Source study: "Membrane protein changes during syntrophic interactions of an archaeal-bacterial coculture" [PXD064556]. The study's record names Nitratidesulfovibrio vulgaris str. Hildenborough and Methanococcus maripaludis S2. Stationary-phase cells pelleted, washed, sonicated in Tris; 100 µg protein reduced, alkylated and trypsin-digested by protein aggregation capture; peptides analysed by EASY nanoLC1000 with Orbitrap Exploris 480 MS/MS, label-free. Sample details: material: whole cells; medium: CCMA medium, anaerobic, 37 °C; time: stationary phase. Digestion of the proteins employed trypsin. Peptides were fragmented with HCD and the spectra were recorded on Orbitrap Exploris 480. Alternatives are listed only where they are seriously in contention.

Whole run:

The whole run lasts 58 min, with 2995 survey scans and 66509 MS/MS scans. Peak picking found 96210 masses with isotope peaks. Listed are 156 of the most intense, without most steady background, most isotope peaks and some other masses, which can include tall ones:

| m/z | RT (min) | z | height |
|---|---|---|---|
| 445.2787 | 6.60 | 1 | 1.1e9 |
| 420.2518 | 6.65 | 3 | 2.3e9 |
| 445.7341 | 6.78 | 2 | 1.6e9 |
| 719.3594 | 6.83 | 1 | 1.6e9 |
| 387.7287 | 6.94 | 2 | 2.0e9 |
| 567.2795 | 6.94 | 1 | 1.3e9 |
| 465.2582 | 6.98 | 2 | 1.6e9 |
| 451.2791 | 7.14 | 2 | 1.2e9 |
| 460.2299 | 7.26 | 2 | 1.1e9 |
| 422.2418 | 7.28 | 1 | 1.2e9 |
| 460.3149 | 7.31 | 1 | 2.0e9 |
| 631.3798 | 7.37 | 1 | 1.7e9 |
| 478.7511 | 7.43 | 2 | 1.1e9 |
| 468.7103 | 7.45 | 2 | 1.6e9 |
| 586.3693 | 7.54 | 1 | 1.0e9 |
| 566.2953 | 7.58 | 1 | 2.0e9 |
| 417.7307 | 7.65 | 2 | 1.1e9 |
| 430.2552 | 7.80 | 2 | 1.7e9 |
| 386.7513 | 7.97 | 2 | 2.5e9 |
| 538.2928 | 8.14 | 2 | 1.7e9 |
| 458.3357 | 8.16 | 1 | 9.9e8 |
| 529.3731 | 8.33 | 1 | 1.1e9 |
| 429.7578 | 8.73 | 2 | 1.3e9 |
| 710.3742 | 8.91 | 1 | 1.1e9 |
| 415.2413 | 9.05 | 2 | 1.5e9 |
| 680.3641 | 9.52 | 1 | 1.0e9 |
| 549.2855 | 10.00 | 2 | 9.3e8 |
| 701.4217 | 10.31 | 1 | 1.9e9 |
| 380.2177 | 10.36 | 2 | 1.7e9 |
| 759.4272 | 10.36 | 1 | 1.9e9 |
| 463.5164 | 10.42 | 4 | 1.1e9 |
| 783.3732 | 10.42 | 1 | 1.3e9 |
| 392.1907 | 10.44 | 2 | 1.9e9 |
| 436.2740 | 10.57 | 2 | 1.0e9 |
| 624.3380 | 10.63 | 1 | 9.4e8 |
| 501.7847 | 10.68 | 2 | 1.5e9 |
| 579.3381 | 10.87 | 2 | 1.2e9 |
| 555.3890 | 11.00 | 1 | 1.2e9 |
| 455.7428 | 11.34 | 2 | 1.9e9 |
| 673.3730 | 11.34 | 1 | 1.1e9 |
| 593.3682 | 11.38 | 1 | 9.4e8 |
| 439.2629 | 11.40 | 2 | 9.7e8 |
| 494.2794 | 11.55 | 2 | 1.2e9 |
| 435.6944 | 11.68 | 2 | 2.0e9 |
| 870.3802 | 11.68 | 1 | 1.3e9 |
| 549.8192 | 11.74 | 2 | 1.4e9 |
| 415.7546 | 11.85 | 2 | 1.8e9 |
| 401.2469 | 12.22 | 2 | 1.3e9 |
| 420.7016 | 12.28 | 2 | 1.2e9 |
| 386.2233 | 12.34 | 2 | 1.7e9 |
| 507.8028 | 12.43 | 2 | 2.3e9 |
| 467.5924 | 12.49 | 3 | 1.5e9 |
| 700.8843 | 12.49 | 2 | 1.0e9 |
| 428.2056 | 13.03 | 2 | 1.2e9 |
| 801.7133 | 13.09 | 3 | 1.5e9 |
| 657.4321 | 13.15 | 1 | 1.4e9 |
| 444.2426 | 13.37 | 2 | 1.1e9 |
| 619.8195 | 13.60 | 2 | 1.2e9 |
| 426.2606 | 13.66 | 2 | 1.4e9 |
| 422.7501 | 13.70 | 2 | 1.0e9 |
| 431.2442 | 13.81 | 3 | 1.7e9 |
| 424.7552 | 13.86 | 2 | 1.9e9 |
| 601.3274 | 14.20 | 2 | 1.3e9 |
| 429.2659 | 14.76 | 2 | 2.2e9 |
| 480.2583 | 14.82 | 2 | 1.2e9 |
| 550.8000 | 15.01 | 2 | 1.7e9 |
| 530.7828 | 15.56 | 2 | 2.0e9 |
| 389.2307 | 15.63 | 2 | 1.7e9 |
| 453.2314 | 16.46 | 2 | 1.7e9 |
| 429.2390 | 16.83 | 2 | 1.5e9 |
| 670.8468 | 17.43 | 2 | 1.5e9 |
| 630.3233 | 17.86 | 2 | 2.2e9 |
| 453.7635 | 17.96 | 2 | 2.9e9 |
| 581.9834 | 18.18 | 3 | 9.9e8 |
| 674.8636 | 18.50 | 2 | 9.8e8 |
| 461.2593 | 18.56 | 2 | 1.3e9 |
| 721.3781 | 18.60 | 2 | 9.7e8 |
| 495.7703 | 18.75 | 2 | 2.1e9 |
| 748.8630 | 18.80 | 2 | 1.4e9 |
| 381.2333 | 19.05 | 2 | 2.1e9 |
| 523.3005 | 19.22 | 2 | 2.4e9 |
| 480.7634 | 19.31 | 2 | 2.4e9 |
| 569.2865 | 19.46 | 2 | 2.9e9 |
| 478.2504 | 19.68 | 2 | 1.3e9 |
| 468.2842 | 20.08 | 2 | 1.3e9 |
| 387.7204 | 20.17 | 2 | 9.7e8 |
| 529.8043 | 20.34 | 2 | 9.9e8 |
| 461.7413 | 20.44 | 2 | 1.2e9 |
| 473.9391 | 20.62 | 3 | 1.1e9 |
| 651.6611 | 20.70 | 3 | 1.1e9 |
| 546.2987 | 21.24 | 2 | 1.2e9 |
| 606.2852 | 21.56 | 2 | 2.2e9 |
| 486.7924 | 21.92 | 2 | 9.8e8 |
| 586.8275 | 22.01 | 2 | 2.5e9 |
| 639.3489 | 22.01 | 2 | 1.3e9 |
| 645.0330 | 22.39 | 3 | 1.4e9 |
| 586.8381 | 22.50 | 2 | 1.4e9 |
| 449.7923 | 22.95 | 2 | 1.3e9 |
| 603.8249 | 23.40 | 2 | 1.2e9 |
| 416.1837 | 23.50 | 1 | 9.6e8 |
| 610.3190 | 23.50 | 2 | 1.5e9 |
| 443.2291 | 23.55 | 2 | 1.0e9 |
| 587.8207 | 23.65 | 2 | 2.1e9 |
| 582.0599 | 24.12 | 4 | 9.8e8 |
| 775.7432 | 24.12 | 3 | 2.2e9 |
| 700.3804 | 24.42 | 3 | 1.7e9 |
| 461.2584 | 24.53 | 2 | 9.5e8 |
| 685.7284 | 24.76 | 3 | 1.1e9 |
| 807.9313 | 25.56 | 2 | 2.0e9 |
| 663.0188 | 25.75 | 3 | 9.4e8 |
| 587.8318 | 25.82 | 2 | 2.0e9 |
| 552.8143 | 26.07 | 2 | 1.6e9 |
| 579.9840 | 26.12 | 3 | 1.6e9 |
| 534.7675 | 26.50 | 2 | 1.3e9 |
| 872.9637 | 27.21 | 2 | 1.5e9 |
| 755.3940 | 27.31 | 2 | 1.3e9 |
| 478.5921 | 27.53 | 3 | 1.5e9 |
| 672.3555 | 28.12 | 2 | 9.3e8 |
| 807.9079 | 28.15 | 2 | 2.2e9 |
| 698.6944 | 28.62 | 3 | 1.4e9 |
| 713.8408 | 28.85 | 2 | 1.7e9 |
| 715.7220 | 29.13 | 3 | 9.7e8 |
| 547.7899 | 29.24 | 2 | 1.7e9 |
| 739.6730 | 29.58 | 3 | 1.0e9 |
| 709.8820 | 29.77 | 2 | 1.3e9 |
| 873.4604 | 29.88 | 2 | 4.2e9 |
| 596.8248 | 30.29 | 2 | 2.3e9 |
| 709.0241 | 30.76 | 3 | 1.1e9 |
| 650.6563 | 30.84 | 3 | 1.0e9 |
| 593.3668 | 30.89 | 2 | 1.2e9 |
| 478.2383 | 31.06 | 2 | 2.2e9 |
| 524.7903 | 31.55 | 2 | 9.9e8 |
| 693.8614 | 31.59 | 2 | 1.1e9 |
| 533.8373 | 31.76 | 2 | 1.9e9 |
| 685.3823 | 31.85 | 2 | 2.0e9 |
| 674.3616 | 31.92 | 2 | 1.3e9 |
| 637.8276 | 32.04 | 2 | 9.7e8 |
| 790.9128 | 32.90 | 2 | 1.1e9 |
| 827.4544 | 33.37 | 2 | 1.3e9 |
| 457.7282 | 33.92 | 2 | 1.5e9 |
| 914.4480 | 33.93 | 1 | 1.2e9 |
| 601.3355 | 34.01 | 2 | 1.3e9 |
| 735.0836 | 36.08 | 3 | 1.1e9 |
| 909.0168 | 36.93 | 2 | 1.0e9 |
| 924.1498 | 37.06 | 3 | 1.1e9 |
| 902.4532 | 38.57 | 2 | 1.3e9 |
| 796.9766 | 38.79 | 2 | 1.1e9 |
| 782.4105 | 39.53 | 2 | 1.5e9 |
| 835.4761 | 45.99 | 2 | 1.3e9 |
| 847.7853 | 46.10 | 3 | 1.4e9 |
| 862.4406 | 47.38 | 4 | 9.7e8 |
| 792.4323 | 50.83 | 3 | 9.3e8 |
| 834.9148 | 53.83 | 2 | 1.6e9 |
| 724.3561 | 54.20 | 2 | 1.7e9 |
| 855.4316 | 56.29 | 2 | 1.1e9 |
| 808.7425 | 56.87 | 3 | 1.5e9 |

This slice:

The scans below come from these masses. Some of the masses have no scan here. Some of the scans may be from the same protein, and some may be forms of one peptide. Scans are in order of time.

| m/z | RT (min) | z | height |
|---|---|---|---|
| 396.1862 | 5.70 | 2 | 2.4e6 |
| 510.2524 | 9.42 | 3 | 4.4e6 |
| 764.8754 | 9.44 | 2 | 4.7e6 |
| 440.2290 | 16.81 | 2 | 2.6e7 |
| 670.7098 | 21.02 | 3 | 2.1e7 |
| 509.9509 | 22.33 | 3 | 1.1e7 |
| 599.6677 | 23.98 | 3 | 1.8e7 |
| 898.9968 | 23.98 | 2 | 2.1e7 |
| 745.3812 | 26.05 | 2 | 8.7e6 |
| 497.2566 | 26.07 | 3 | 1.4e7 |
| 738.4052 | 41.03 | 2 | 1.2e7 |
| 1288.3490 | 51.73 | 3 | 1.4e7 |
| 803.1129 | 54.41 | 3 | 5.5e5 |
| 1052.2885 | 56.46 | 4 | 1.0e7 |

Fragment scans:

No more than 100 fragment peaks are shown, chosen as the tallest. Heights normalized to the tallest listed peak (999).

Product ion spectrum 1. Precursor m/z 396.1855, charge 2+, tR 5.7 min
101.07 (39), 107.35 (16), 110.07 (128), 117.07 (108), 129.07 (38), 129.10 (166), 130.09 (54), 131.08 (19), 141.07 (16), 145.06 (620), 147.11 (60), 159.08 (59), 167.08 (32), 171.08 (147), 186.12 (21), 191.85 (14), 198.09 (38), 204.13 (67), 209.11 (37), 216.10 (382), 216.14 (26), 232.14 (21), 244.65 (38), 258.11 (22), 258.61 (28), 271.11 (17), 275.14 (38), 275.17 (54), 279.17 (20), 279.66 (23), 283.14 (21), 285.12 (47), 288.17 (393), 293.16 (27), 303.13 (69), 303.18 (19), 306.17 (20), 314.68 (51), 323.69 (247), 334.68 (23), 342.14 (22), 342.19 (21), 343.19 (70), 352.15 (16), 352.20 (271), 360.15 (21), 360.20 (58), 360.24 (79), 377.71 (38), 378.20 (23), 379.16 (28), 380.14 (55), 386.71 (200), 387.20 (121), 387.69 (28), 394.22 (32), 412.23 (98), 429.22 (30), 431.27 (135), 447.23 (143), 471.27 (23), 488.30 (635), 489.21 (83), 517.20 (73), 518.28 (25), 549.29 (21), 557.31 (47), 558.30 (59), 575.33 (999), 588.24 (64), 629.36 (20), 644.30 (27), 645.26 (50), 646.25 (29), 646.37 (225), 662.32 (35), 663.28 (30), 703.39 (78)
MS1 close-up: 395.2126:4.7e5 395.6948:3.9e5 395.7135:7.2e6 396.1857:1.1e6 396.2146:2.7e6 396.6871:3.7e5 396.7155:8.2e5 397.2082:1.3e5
Top candidate: [-17.0265]-QMHHAGK
Certainty: 90%
From: Peptidase, PfpI family (DVU_1933, Q72AQ9, Nitratidesulfovibrio vulgaris)
Fragment annotation: 101.07 [Imm-Q], 110.07 [Imm-H], 129.10 [y1-H2O], 130.09 [y1-NH3], 147.11 [y1], 204.13 [y2], 275.17 [y3], 352.15 [a3], 380.14 [b3], 394.22 [y4-H2O], 412.23 [y4], 489.21 [a4], 517.20 [b4], 549.29 [y5], 588.24 [b5], 645.26 [b6]

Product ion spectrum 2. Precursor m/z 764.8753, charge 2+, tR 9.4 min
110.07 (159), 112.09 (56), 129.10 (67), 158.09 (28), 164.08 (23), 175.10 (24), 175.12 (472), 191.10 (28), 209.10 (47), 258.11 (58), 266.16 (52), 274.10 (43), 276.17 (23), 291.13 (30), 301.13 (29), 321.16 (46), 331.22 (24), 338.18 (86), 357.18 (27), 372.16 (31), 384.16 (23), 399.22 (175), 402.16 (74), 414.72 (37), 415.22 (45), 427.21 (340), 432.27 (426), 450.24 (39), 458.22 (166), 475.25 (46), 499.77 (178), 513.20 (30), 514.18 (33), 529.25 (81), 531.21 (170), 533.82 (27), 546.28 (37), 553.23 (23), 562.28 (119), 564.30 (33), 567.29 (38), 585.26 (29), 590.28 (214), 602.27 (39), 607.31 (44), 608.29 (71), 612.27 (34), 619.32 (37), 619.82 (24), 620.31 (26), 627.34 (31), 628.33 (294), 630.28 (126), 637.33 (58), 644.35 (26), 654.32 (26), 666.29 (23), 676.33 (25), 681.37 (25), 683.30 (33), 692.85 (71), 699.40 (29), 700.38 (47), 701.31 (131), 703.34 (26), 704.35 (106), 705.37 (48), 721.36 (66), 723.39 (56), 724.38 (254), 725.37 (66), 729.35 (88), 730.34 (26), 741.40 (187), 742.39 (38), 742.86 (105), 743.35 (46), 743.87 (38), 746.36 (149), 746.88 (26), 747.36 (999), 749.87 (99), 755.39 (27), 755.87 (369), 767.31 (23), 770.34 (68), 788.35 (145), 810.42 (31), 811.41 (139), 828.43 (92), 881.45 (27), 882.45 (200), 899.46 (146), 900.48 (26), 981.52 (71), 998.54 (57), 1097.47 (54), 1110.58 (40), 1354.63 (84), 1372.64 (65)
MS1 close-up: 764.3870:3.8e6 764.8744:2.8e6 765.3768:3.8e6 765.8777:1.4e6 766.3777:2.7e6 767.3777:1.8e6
Top candidate: SGEQEVASPPDTRR
Certainty: 99%
From: Chaperone CsaA (csaA, Q72G33, Nitratidesulfovibrio vulgaris)
Fragment annotation: 112.09 [Imm-R-NH3], 158.09 [y1-NH3], 175.12 [y1], 258.11 [EQ internal], 274.10 [b3], 331.22 [y2], 357.18 [QEV internal], 402.16 [b4], 414.72 [y7 2+], 432.27 [y3], 450.24 [y8 2+], 499.77 [y9 2+], 514.18 [b5-NH3], 531.21 [b5], 564.30 [y10 2+], 567.29 [PPDTR internal], 612.27 [b6-H2O], 619.32 [y11-H2O 2+], 619.82 [y11-NH3 2+], 628.33 [y11 2+], 630.28 [b6], 644.35 [y5], 683.30 [b7-H2O], 692.85 [y12 2+], 701.31 [b7], 721.36 [y13 2+], 723.39 [y6-H2O], 724.38 [y6-NH3], 741.40 [y6], 755.87 [prec-H2O 2+], 770.34 [b8-H2O], 788.35 [b8], 810.42 [y7-H2O], 811.41 [y7-NH3], 828.43 [y7], 881.45 [y8-H2O], 882.45 [y8-NH3], 899.46 [y8], 981.52 [y9-NH3], 998.54 [y9], 1097.47 [b11], 1354.63 [b13]

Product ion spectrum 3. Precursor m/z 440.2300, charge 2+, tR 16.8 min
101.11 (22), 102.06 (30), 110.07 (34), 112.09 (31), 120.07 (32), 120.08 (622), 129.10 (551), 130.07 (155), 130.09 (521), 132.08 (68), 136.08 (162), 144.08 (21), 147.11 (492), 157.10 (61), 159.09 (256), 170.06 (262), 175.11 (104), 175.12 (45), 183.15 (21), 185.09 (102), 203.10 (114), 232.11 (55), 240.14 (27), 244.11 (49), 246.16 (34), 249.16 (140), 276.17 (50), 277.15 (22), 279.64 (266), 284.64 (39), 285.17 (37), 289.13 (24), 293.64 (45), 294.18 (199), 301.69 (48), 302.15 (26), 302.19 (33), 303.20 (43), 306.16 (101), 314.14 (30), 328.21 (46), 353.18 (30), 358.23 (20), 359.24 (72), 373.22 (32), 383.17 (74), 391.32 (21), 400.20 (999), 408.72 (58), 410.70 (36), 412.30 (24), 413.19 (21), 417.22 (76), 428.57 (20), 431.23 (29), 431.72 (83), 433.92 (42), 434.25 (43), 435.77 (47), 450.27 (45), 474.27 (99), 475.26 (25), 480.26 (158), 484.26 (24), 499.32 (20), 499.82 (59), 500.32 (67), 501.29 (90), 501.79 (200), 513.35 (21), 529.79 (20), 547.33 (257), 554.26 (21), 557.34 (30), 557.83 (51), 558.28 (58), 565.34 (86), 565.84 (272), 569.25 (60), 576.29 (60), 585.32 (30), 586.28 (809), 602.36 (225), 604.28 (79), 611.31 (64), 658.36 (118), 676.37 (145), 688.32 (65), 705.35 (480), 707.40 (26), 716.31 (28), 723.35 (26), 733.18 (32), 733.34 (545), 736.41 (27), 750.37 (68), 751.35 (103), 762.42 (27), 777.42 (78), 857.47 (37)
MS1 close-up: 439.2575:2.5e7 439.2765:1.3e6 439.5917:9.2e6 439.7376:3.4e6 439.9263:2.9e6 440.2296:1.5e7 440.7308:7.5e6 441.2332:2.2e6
Top candidate: not identified

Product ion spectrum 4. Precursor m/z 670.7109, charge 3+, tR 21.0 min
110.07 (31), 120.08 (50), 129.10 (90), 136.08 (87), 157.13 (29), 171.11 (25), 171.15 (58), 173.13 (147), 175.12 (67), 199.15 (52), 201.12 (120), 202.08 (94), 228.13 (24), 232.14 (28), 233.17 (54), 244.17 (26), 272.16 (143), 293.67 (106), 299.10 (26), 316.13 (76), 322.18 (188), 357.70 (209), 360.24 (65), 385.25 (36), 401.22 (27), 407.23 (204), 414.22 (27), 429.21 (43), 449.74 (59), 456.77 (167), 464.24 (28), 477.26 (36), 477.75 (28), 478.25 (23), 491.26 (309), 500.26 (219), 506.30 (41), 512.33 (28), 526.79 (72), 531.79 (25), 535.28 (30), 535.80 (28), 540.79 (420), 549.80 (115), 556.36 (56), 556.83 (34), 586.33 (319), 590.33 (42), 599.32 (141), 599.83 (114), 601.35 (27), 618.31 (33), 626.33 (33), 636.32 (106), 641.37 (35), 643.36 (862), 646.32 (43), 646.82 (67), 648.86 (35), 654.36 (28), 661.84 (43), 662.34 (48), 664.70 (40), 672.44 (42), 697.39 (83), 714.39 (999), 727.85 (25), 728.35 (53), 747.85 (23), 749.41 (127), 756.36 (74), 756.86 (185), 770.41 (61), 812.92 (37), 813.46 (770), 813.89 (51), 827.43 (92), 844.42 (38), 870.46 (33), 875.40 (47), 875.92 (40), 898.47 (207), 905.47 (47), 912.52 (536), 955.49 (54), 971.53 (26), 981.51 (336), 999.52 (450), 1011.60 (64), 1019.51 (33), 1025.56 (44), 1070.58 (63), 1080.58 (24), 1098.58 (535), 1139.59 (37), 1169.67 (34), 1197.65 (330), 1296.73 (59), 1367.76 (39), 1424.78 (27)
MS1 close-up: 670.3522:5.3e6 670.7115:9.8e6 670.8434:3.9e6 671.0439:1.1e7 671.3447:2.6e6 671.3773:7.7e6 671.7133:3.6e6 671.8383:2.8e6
Top candidate: LRLEEEGATVVVAGPEKGR
Certainty: 99%
From: Peptidase, PfpI family (DVU_1933, Q72AQ9, Nitratidesulfovibrio vulgaris)
Fragment annotation: 171.11 [VA internal], 171.15 [VV-CO internal], 173.13 [TV-CO internal], 175.12 [y1], 199.15 [VV internal], 201.12 [TV internal], 228.13 [VAG internal], 232.14 [y2], 272.16 [ATV internal], 293.67 [y5 2+], 322.18 [y6 2+], 357.70 [y7 2+], 360.24 [y3], 407.23 [y8 2+], 414.22 [b7 2+], 449.74 [b8 2+], 456.77 [y9 2+], 491.26 [b9-H2O 2+], 500.26 [b9 2+], 506.30 [y10 2+], 512.33 [b4], 540.79 [b10-H2O 2+], 549.80 [b10 2+], 556.83 [y11 2+], 586.33 [y5], 590.33 [b11-H2O 2+], 626.33 [y6-NH3], 641.37 [b5], 643.36 [y6], 648.86 [b12 2+], 664.70 [prec-H2O 3+], 714.39 [y7], 770.41 [b6], 813.46 [y8], 827.43 [b7], 898.47 [b8], 981.51 [b9-H2O], 999.52 [b9], 1011.60 [y10], 1070.58 [a10], 1080.58 [b10-H2O], 1098.58 [b10], 1197.65 [b11], 1296.73 [b12], 1367.76 [b13], 1424.78 [b14]
Looks chimeric with: SNNLYITATESK [z=2] - 202.08 [b2], 316.13 [b3], 429.21 [b4], 464.24 [y4], 535.28 [y5], 636.32 [y6], 749.41 [y7], 1025.56 [y9]

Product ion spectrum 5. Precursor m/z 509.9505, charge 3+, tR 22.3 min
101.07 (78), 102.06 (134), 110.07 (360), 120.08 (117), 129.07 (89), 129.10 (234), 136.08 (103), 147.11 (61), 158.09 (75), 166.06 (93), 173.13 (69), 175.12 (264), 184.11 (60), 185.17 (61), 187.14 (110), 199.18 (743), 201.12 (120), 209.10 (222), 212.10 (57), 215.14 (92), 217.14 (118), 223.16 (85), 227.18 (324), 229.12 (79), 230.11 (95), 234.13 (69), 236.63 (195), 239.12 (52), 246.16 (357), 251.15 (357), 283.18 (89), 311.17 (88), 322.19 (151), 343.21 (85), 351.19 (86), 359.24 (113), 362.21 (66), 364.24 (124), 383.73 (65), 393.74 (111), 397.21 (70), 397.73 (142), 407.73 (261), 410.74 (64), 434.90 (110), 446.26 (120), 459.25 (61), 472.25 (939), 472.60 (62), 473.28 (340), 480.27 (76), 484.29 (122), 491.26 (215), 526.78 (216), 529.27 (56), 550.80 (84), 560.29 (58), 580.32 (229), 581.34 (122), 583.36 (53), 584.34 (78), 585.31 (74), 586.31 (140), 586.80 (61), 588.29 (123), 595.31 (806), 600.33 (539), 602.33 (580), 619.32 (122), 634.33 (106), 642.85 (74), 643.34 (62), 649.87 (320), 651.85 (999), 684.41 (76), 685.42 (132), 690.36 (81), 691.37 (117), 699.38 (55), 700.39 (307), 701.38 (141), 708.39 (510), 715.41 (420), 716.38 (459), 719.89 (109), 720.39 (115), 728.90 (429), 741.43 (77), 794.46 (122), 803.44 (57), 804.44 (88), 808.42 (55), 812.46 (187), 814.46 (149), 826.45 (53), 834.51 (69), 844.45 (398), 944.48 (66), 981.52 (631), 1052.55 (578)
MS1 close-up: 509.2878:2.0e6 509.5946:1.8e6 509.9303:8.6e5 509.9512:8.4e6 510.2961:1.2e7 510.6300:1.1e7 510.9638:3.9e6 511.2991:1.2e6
Top candidate: AGTVVRVEPFPEAR
Certainty: 99%
From: Chaperone CsaA (csaA, Q72G33, Nitratidesulfovibrio vulgaris)
Fragment annotation: 101.07 [a2], 102.06 [Imm-E], 120.08 [Imm-F], 129.07 [b2], 158.09 [y1-NH3], 175.12 [y1], 212.10 [b3-H2O], 230.11 [b3], 236.63 [y4 2+], 246.16 [y2], 311.17 [b4-H2O], 397.73 [b8-H2O 2+], 446.26 [b9-H2O 2+], 472.25 [y4], 484.29 [VRVE internal], 550.80 [y9 2+], 600.33 [y10 2+], 619.32 [y5], 649.87 [y11 2+], 700.39 [y12 2+], 716.38 [y6], 719.89 [y13-H2O 2+], 720.39 [y13-NH3 2+], 728.90 [y13 2+], 794.46 [b8-H2O], 812.46 [b8], 944.48 [y8]
Looks chimeric with: LLLHAHEIENLAR [z=3] - 227.18 [b2], 359.24 [y3], 473.28 [y4], 602.33 [y5], 685.42 [b6], 715.41 [y6], 814.46 [b7], 844.45 [y7], 981.52 [y8], 1052.55 [y9]

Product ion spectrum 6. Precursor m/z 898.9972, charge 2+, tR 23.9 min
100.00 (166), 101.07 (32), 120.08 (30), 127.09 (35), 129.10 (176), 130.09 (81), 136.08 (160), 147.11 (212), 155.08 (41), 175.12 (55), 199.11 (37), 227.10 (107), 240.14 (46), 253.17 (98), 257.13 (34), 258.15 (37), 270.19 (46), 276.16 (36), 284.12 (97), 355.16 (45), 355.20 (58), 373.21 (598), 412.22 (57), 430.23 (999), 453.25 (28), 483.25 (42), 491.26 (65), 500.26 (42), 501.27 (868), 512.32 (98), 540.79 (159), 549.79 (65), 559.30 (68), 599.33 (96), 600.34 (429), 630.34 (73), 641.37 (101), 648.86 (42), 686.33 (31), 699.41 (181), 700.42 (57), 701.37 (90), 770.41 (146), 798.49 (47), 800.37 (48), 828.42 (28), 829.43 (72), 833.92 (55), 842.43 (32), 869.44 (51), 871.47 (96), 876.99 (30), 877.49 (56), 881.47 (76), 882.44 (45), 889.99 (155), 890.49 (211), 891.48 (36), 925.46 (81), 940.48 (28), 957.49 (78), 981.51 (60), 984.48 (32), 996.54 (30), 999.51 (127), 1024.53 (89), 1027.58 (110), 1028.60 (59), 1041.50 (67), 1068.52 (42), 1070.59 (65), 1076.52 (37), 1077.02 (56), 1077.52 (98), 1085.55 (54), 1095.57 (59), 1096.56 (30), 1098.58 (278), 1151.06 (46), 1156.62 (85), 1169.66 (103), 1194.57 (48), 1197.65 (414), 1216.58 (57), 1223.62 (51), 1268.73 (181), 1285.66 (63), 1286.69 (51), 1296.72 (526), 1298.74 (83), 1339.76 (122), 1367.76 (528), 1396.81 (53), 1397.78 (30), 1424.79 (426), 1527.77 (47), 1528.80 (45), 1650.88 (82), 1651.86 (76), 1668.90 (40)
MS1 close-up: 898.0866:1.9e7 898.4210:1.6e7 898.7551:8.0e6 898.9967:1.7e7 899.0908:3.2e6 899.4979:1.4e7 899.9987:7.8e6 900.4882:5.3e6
Compared with scan 4, this peptide measures about 213.13 Da lighter. Recurring here: scan 4's b9 2+, b10, b10 2+, b11, b12, b12 2+, b13 and b14. Shifted by that mass: scan 4's y5 to 373.21 (y3 here), y6 to 430.23 (y4 here), y7 to 501.27 (y5 here), y8 to 600.34 (y6 here).
Top candidate: LRLEEEGATVVVAGPEK
Certainty: 99%
From: Peptidase, PfpI family (DVU_1933, Q72AQ9, Nitratidesulfovibrio vulgaris)
Fragment annotation: 127.09 [GP-CO internal], 129.10 [y1-H2O], 130.09 [y1-NH3], 147.11 [y1], 155.08 [GP internal], 199.11 [PE-CO internal], 227.10 [PE internal], 253.17 [b2-NH3], 258.15 [y2-H2O], 270.19 [b2], 276.16 [y2], 284.12 [GPE internal], 355.16 [AGPE internal], 355.20 [y3-H2O], 373.21 [y3], 412.22 [y4-H2O], 430.23 [y4], 483.25 [y5-H2O], 491.26 [b9-H2O 2+], 500.26 [b9 2+], 501.27 [y5], 512.32 [b4], 540.79 [b10-H2O 2+], 549.79 [b10 2+], 599.33 [b11 2+], 600.34 [y6], 641.37 [b5], 648.86 [b12 2+], 699.41 [y7], 770.41 [b6], 889.99 [prec-H2O 2+], 890.49 [prec-H2O 2+ M+1], 999.51 [b9], 1027.58 [y11], 1070.59 [a10], 1098.58 [b10], 1156.62 [y12], 1169.66 [a11], 1197.65 [b11], 1268.73 [a12], 1285.66 [y13], 1296.72 [b12], 1339.76 [a13], 1367.76 [b13], 1424.79 [b14], 1650.88 [b16]

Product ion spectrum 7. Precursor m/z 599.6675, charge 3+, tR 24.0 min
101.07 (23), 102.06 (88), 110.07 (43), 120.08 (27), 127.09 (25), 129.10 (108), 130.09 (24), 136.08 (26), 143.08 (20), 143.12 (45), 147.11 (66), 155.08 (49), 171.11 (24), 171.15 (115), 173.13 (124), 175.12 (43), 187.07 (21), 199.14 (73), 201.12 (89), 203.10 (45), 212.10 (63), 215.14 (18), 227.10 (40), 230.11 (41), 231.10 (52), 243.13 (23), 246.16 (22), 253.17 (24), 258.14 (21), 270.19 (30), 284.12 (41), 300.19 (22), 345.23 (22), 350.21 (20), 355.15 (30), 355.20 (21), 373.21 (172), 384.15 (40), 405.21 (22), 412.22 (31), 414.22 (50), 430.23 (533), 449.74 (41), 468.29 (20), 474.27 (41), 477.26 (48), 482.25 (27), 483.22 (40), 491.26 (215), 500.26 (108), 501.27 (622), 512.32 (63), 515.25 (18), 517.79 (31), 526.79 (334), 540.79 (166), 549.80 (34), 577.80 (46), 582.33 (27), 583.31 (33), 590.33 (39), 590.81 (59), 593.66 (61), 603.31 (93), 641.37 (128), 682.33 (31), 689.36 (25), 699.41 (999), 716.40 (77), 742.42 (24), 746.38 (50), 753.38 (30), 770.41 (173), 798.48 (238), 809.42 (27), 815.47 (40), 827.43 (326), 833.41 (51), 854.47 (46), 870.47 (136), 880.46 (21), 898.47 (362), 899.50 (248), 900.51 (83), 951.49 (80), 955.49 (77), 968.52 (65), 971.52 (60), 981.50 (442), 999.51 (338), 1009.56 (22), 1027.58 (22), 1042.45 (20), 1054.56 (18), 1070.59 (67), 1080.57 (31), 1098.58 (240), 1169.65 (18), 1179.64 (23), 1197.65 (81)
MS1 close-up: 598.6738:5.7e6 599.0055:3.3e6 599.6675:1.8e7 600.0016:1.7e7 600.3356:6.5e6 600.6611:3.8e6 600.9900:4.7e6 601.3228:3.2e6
Same neutral mass as scan 6, at another charge and at about the same time. Shared peaks include scan 6's b10 2+, b11, y1, y3, y4, y5, y7 and y11.
Top candidate: LRLEEEGATVVVAGPEK
Certainty: 99%
From: Peptidase, PfpI family (DVU_1933, Q72AQ9, Nitratidesulfovibrio vulgaris)
Fragment annotation: 102.06 [Imm-E], 127.09 [b2-NH3 2+], 129.10 [y1-H2O], 130.09 [y1-NH3], 143.12 [VA-CO internal], 147.11 [y1], 155.08 [GP internal], 171.11 [VA internal], 171.15 [VV-CO internal], 173.13 [TV-CO internal], 187.07 [EG internal], 199.14 [VV internal], 201.12 [TV internal], 212.10 [GAT-H2O internal], 215.14 [LE-CO internal], 227.10 [PE internal], 230.11 [GAT internal], 243.13 [LE internal], 253.17 [b2-NH3], 258.14 [y2-H2O], 270.19 [b2], 284.12 [GPE internal], 300.19 [TVV internal], 350.21 [y7 2+], 355.20 [y3-H2O], 373.21 [y3], 405.21 [b7-H2O 2+], 412.22 [y4-H2O], 414.22 [b7 2+], 430.23 [y4], 449.74 [b8 2+], 491.26 [b9-H2O 2+], 500.26 [b9 2+], 501.27 [y5], 512.32 [b4], 540.79 [b10-H2O 2+], 549.80 [b10 2+], 582.33 [y6-H2O], 583.31 [y6-NH3], 590.33 [b11-H2O 2+], 590.81 [b11-NH3 2+], 593.66 [prec-H2O 3+], 641.37 [b5], 699.41 [y7], 742.42 [a6], 753.38 [b6-NH3], 770.41 [b6], 798.48 [y8], 809.42 [b7-H2O], 827.43 [b7], 870.47 [a8], 880.46 [b8-H2O], 898.47 [b8], 971.52 [a9], 981.50 [b9-H2O], 999.51 [b9], 1027.58 [y11], 1070.59 [a10], 1080.57 [b10-H2O], 1098.58 [b10], 1169.65 [a11], 1179.64 [b11-H2O], 1197.65 [b11]
Looks chimeric with: KTPGVEIEISGGGSGNGIK [z=3] - 689.36 [y8], 746.38 [y9], 833.41 [y10], 854.47 [b8]

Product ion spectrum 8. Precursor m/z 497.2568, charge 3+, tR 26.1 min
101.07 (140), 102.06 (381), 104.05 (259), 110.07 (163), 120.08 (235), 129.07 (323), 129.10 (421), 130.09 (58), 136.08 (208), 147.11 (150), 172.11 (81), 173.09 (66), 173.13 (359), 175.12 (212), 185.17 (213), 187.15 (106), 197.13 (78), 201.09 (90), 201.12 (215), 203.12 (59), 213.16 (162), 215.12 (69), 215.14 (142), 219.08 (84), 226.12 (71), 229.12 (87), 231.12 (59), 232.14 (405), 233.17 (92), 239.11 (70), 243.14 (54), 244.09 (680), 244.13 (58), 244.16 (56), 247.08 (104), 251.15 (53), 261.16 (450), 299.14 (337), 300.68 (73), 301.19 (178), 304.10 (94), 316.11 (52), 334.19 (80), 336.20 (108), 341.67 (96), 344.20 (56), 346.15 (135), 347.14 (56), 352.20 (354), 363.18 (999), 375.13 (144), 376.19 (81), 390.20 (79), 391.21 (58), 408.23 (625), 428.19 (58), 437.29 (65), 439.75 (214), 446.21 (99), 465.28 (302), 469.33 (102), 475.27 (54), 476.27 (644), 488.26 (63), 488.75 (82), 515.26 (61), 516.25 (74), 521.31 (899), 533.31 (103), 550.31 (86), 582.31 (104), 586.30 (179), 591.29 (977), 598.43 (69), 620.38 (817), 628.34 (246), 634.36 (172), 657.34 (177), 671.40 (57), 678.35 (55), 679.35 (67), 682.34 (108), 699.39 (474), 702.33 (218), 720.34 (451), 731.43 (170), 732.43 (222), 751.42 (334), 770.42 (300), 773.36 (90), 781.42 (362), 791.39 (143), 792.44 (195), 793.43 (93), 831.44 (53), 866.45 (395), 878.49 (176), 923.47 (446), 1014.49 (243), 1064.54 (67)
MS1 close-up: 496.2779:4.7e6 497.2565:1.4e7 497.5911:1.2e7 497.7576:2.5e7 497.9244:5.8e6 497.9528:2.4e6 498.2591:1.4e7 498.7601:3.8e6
Top candidate: ITHLYAAEDLMGR
Certainty: 99%
From: Chaperone CsaA (csaA, Q72G33, Nitratidesulfovibrio vulgaris)
Fragment annotation: 102.06 [Imm-E], 104.05 [Imm-M], 110.07 [Imm-H], 136.08 [Imm-Y], 175.12 [y1], 187.15 [a2], 197.13 [b2-H2O], 215.12 [y2-NH3], 215.14 [b2], 232.14 [y2], 316.11 [AED internal], 334.19 [b3-H2O], 352.20 [b3], 363.18 [y3], 437.29 [a4], 465.28 [b4], 476.27 [y4], 515.26 [THLY internal], 591.29 [y5], 628.34 [b5], 699.39 [b6], 702.33 [y6-H2O], 720.34 [y6], 770.42 [b7], 773.36 [y7-H2O], 1014.49 [b9]
Looks chimeric with: AGDMVLFNK [z=2] - 129.07 [b2], 147.11 [y1], 244.09 [b3], 261.16 [y2], 375.13 [b4], 408.23 [y3], 521.31 [y4], 620.38 [y5], 751.42 [y6], 866.45 [y7], 923.47 [y8]

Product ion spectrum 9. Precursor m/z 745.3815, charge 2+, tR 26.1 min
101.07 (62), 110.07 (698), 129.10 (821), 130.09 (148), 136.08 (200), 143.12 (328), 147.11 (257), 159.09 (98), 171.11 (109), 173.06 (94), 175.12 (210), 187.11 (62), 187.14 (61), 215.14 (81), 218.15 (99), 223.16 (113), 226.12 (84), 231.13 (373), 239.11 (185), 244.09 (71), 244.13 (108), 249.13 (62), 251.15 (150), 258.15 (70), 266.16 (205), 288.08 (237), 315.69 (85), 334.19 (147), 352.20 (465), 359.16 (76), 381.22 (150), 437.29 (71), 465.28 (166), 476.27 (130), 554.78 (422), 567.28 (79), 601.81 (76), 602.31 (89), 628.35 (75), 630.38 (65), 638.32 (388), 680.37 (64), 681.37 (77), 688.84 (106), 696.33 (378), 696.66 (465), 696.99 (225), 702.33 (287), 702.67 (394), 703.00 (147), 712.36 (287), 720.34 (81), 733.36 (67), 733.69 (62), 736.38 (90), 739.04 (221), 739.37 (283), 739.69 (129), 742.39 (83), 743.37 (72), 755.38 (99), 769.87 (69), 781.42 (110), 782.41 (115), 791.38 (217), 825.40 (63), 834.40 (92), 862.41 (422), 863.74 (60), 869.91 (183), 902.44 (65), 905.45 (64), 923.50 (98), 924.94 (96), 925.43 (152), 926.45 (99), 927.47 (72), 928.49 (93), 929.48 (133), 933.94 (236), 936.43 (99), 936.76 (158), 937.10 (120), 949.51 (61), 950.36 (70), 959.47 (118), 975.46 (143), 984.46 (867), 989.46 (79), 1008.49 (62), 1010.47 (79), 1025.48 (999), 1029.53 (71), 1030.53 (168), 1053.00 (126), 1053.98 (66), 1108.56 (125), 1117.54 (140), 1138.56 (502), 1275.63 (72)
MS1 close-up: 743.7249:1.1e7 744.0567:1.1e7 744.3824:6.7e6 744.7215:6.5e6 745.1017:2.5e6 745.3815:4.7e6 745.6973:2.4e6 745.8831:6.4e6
Same neutral mass as scan 8, in a different charge state and at about the same time. Shared peaks include that scan's b2, b3, b4, b5, y1, y4 and y6.
Top candidate: ITHLYAAEDLMGR
Certainty: 99%
From: Chaperone CsaA (csaA, Q72G33, Nitratidesulfovibrio vulgaris)
Fragment annotation: 110.07 [Imm-H], 136.08 [Imm-Y], 175.12 [y1], 187.14 [a2], 215.14 [b2], 334.19 [b3-H2O], 352.20 [b3], 437.29 [a4], 465.28 [b4], 476.27 [y4], 628.35 [b5], 638.32 [y11 2+], 681.37 [b6-H2O], 688.84 [y12 2+], 702.33 [y6-H2O], 720.34 [y6], 736.38 [prec-H2O 2+], 791.38 [y7], 862.41 [y8], 1025.48 [y9], 1138.56 [y10], 1275.63 [y11]
Looks chimeric with: GDAEGTGFSMYQVK [z=2] - 147.11 [y1], 173.06 [b2], 244.09 [b3], 755.38 [y6], 959.47 [y8], 1117.54 [y10]

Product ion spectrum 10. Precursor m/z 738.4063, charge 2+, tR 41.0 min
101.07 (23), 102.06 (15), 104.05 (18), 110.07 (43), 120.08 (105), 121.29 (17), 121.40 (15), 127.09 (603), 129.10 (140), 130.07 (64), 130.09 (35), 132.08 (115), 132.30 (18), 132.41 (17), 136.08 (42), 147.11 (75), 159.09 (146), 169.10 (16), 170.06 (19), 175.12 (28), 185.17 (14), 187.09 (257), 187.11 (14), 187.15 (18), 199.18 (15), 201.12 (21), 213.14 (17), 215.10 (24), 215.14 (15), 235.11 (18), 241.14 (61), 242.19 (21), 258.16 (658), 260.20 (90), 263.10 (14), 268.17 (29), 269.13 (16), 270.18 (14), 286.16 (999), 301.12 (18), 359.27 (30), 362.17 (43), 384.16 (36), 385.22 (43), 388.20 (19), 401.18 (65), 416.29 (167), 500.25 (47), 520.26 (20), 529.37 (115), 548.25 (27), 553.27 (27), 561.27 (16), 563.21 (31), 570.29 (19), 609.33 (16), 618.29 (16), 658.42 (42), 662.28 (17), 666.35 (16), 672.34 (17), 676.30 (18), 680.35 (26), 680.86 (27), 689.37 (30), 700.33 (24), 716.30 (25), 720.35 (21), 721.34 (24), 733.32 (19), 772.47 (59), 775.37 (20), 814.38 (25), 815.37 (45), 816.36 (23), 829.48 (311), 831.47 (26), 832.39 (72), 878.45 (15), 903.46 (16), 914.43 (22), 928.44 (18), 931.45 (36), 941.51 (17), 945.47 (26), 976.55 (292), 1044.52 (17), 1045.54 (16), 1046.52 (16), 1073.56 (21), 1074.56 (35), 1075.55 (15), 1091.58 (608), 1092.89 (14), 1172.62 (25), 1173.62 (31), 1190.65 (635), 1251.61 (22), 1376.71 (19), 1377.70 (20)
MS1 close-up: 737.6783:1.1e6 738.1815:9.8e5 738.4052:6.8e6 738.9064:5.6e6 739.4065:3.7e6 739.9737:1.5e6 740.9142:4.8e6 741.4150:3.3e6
Top candidate: VWVDFGNELGVLK
Certainty: 99%
From: Chaperone CsaA (csaA, Q72G33, Nitratidesulfovibrio vulgaris)
Fragment annotation: 102.06 [Imm-E], 120.08 [Imm-F], 129.10 [y1-H2O], 130.09 [y1-NH3], 147.11 [y1], 159.09 [Imm-W], 187.11 [VD-CO internal], 215.10 [VD internal], 235.11 [DF-CO internal], 242.19 [y2-H2O], 258.16 [a2], 260.20 [y2], 263.10 [DF internal], 270.18 [LGV internal], 286.16 [b2], 301.12 [GNE internal], 359.27 [y3], 362.17 [VDF internal], 385.22 [b3], 401.18 [WVD internal], 416.29 [y4], 500.25 [b4], 529.37 [y5], 548.25 [WVDF internal], 658.42 [y6], 680.35 [y12-NH3 2+], 772.47 [y7], 829.48 [y8], 976.55 [y9], 1073.56 [y10-H2O], 1091.58 [y10], 1173.62 [y11-NH3], 1190.65 [y11]

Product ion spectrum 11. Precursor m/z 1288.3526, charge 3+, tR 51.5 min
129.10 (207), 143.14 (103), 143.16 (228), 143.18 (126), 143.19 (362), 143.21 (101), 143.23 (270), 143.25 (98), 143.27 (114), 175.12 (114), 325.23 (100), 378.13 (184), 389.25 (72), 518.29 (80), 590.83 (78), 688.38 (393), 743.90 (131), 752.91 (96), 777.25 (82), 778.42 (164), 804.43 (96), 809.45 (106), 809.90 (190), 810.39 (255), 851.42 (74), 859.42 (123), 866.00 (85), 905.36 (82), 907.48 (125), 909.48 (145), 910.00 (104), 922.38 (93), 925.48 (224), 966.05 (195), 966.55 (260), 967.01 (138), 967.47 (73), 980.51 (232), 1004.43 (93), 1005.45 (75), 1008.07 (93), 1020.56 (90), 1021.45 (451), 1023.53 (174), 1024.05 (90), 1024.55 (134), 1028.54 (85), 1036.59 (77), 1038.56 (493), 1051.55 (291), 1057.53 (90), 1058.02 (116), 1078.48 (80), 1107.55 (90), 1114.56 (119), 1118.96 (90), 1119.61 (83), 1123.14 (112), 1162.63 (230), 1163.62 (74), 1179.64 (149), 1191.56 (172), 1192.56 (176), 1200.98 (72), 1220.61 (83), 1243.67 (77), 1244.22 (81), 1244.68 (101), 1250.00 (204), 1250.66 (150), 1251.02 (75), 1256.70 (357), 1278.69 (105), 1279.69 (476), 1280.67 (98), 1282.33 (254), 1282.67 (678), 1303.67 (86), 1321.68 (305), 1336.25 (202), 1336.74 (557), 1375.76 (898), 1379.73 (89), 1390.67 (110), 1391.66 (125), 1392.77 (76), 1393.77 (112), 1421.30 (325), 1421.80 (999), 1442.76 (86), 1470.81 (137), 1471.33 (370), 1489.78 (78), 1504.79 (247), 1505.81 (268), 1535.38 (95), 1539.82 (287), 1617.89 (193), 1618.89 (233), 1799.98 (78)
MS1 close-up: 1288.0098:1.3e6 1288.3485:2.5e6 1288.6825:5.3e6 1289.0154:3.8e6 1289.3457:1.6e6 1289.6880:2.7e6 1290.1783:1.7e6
Top candidate: none found
Part of the spectrum fits: DFDMNGNKVGIGQLEVVDLSILEPVKAGLYEEITR [z=3] - 175.12 [y1], 378.13 [b3], 389.25 [y3], 518.29 [y4], 980.51 [y8], 1021.45 [b9], 1179.64 [y10], 1375.76 [y12], 1504.79 [y13], 1617.89 [y14]

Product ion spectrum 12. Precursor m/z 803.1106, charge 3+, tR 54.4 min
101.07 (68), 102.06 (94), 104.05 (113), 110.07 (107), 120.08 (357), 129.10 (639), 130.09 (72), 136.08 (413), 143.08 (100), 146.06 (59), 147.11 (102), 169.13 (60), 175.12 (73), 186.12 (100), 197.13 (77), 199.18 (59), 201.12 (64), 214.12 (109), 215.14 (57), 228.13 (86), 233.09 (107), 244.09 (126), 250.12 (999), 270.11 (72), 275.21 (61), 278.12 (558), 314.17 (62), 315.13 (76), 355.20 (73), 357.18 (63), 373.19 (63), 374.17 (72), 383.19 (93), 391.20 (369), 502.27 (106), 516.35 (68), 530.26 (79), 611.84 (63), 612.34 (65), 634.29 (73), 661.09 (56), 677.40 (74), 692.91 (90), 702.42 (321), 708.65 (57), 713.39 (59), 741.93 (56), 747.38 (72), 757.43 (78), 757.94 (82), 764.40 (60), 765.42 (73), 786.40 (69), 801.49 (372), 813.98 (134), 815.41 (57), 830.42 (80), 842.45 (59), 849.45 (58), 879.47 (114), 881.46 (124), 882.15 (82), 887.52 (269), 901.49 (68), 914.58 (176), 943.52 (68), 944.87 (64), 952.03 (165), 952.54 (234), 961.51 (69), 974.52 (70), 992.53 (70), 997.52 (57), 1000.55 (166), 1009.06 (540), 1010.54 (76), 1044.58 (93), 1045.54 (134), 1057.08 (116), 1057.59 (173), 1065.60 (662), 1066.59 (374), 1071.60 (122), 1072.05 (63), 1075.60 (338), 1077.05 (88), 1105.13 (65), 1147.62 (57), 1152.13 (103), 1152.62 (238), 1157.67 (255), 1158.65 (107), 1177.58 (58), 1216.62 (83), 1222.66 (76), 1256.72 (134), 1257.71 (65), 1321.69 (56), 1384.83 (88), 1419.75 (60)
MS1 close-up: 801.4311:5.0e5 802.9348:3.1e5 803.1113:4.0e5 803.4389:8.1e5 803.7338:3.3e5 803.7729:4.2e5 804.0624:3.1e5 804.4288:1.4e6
Top candidate: NYLNEFLEKVNEIVGEQLKK
Certainty: 90%
From: RecJ related protein (MMP0547, Q6LZS6, Methanococcus maripaludis)
Fragment annotation: 101.07 [Imm-Q], 102.06 [Imm-E], 120.08 [Imm-F], 129.10 [y1-H2O], 130.09 [y1-NH3], 136.08 [Imm-Y], 147.11 [y1], 186.12 [VN-CO internal], 214.12 [VN internal], 228.13 [LN internal], 244.09 [NE internal], 250.12 [a2], 275.21 [y2], 278.12 [b2], 315.13 [GEQ internal], 357.18 [LNE internal], 373.19 [b3-H2O], 374.17 [b3-NH3], 391.20 [b3], 516.35 [y4], 634.29 [b5], 692.91 [y12 2+], 702.42 [y6], 747.38 [b12 2+], 757.43 [y13 2+], 801.49 [y7], 813.98 [y14 2+], 887.52 [y15 2+], 914.58 [y8], 943.52 [y16-NH3 2+], 952.03 [y16 2+], 1000.55 [y17-NH3 2+], 1009.06 [y17 2+], 1057.08 [y18-NH3 2+], 1057.59 [y18-NH3 2+ M+1], 1065.60 [y18 2+], 1157.67 [y10], 1256.72 [y11], 1384.83 [y12]

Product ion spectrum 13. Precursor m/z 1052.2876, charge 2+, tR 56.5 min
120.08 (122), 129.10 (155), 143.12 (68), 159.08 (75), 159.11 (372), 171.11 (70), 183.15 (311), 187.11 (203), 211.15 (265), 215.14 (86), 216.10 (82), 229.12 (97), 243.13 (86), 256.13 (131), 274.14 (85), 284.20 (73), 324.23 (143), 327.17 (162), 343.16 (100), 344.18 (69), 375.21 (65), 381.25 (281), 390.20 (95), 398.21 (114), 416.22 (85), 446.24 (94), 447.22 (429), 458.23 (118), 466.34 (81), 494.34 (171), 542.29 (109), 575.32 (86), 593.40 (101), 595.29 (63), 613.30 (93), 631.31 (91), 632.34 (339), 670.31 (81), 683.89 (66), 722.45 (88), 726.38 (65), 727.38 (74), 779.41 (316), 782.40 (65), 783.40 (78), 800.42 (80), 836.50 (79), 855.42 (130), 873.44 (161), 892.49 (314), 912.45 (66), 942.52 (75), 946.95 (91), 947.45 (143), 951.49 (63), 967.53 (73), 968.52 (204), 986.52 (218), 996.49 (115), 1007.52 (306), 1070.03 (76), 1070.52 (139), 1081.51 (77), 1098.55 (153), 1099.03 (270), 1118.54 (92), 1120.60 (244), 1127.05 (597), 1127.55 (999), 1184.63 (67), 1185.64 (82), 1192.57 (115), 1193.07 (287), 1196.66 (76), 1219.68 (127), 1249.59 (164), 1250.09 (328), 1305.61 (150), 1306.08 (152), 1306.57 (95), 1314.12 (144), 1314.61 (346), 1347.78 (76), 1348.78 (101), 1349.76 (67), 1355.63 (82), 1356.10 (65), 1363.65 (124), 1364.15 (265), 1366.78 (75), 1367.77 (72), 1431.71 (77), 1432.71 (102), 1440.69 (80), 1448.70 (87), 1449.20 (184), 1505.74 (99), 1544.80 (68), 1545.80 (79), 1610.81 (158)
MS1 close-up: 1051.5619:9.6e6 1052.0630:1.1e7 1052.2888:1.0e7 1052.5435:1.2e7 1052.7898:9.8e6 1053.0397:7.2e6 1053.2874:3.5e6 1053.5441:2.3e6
Top candidate: none found

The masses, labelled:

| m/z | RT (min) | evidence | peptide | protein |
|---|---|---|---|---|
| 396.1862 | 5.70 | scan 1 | [-17.0265]-QMHHAGK | Peptidase, PfpI family (Q72AQ9) |
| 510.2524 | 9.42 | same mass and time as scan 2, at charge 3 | SGEQEVASPPDTRR | csaA |
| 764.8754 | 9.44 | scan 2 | SGEQEVASPPDTRR | csaA |
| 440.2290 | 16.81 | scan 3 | unknown | - |
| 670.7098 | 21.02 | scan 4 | LRLEEEGATVVVAGPEKGR | Peptidase, PfpI family (Q72AQ9) |
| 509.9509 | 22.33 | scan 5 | AGTVVRVEPFPEAR | csaA |
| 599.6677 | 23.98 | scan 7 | LRLEEEGATVVVAGPEK | Peptidase, PfpI family (Q72AQ9) |
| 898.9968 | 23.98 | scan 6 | LRLEEEGATVVVAGPEK | Peptidase, PfpI family (Q72AQ9) |
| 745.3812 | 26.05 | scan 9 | ITHLYAAEDLMGR | csaA |
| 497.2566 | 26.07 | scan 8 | ITHLYAAEDLMGR | csaA |
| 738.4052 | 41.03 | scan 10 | VWVDFGNELGVLK | csaA |
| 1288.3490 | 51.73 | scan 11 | unknown | - |
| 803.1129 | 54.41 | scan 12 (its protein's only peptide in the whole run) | NYLNEFLEKVNEIVGEQLKK | RecJ related protein (Q6LZS6) (rests on one peptide) |
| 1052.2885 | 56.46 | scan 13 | unknown | - |

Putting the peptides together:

- Scans 1, 4, 6 and 7: 3 peptides of Peptidase, PfpI family (DVU_1933, Q72AQ9, Nitratidesulfovibrio vulgaris). These scans cover residues 27-45 and 95-101 of its 173 residues.
- Scans 2, 5, 8, 9 and 10: 4 peptides of Chaperone CsaA (csaA, Q72G33, Nitratidesulfovibrio vulgaris). These scans cover residues 2-15, 29-42, 48-60 and 65-77 of its 125 residues.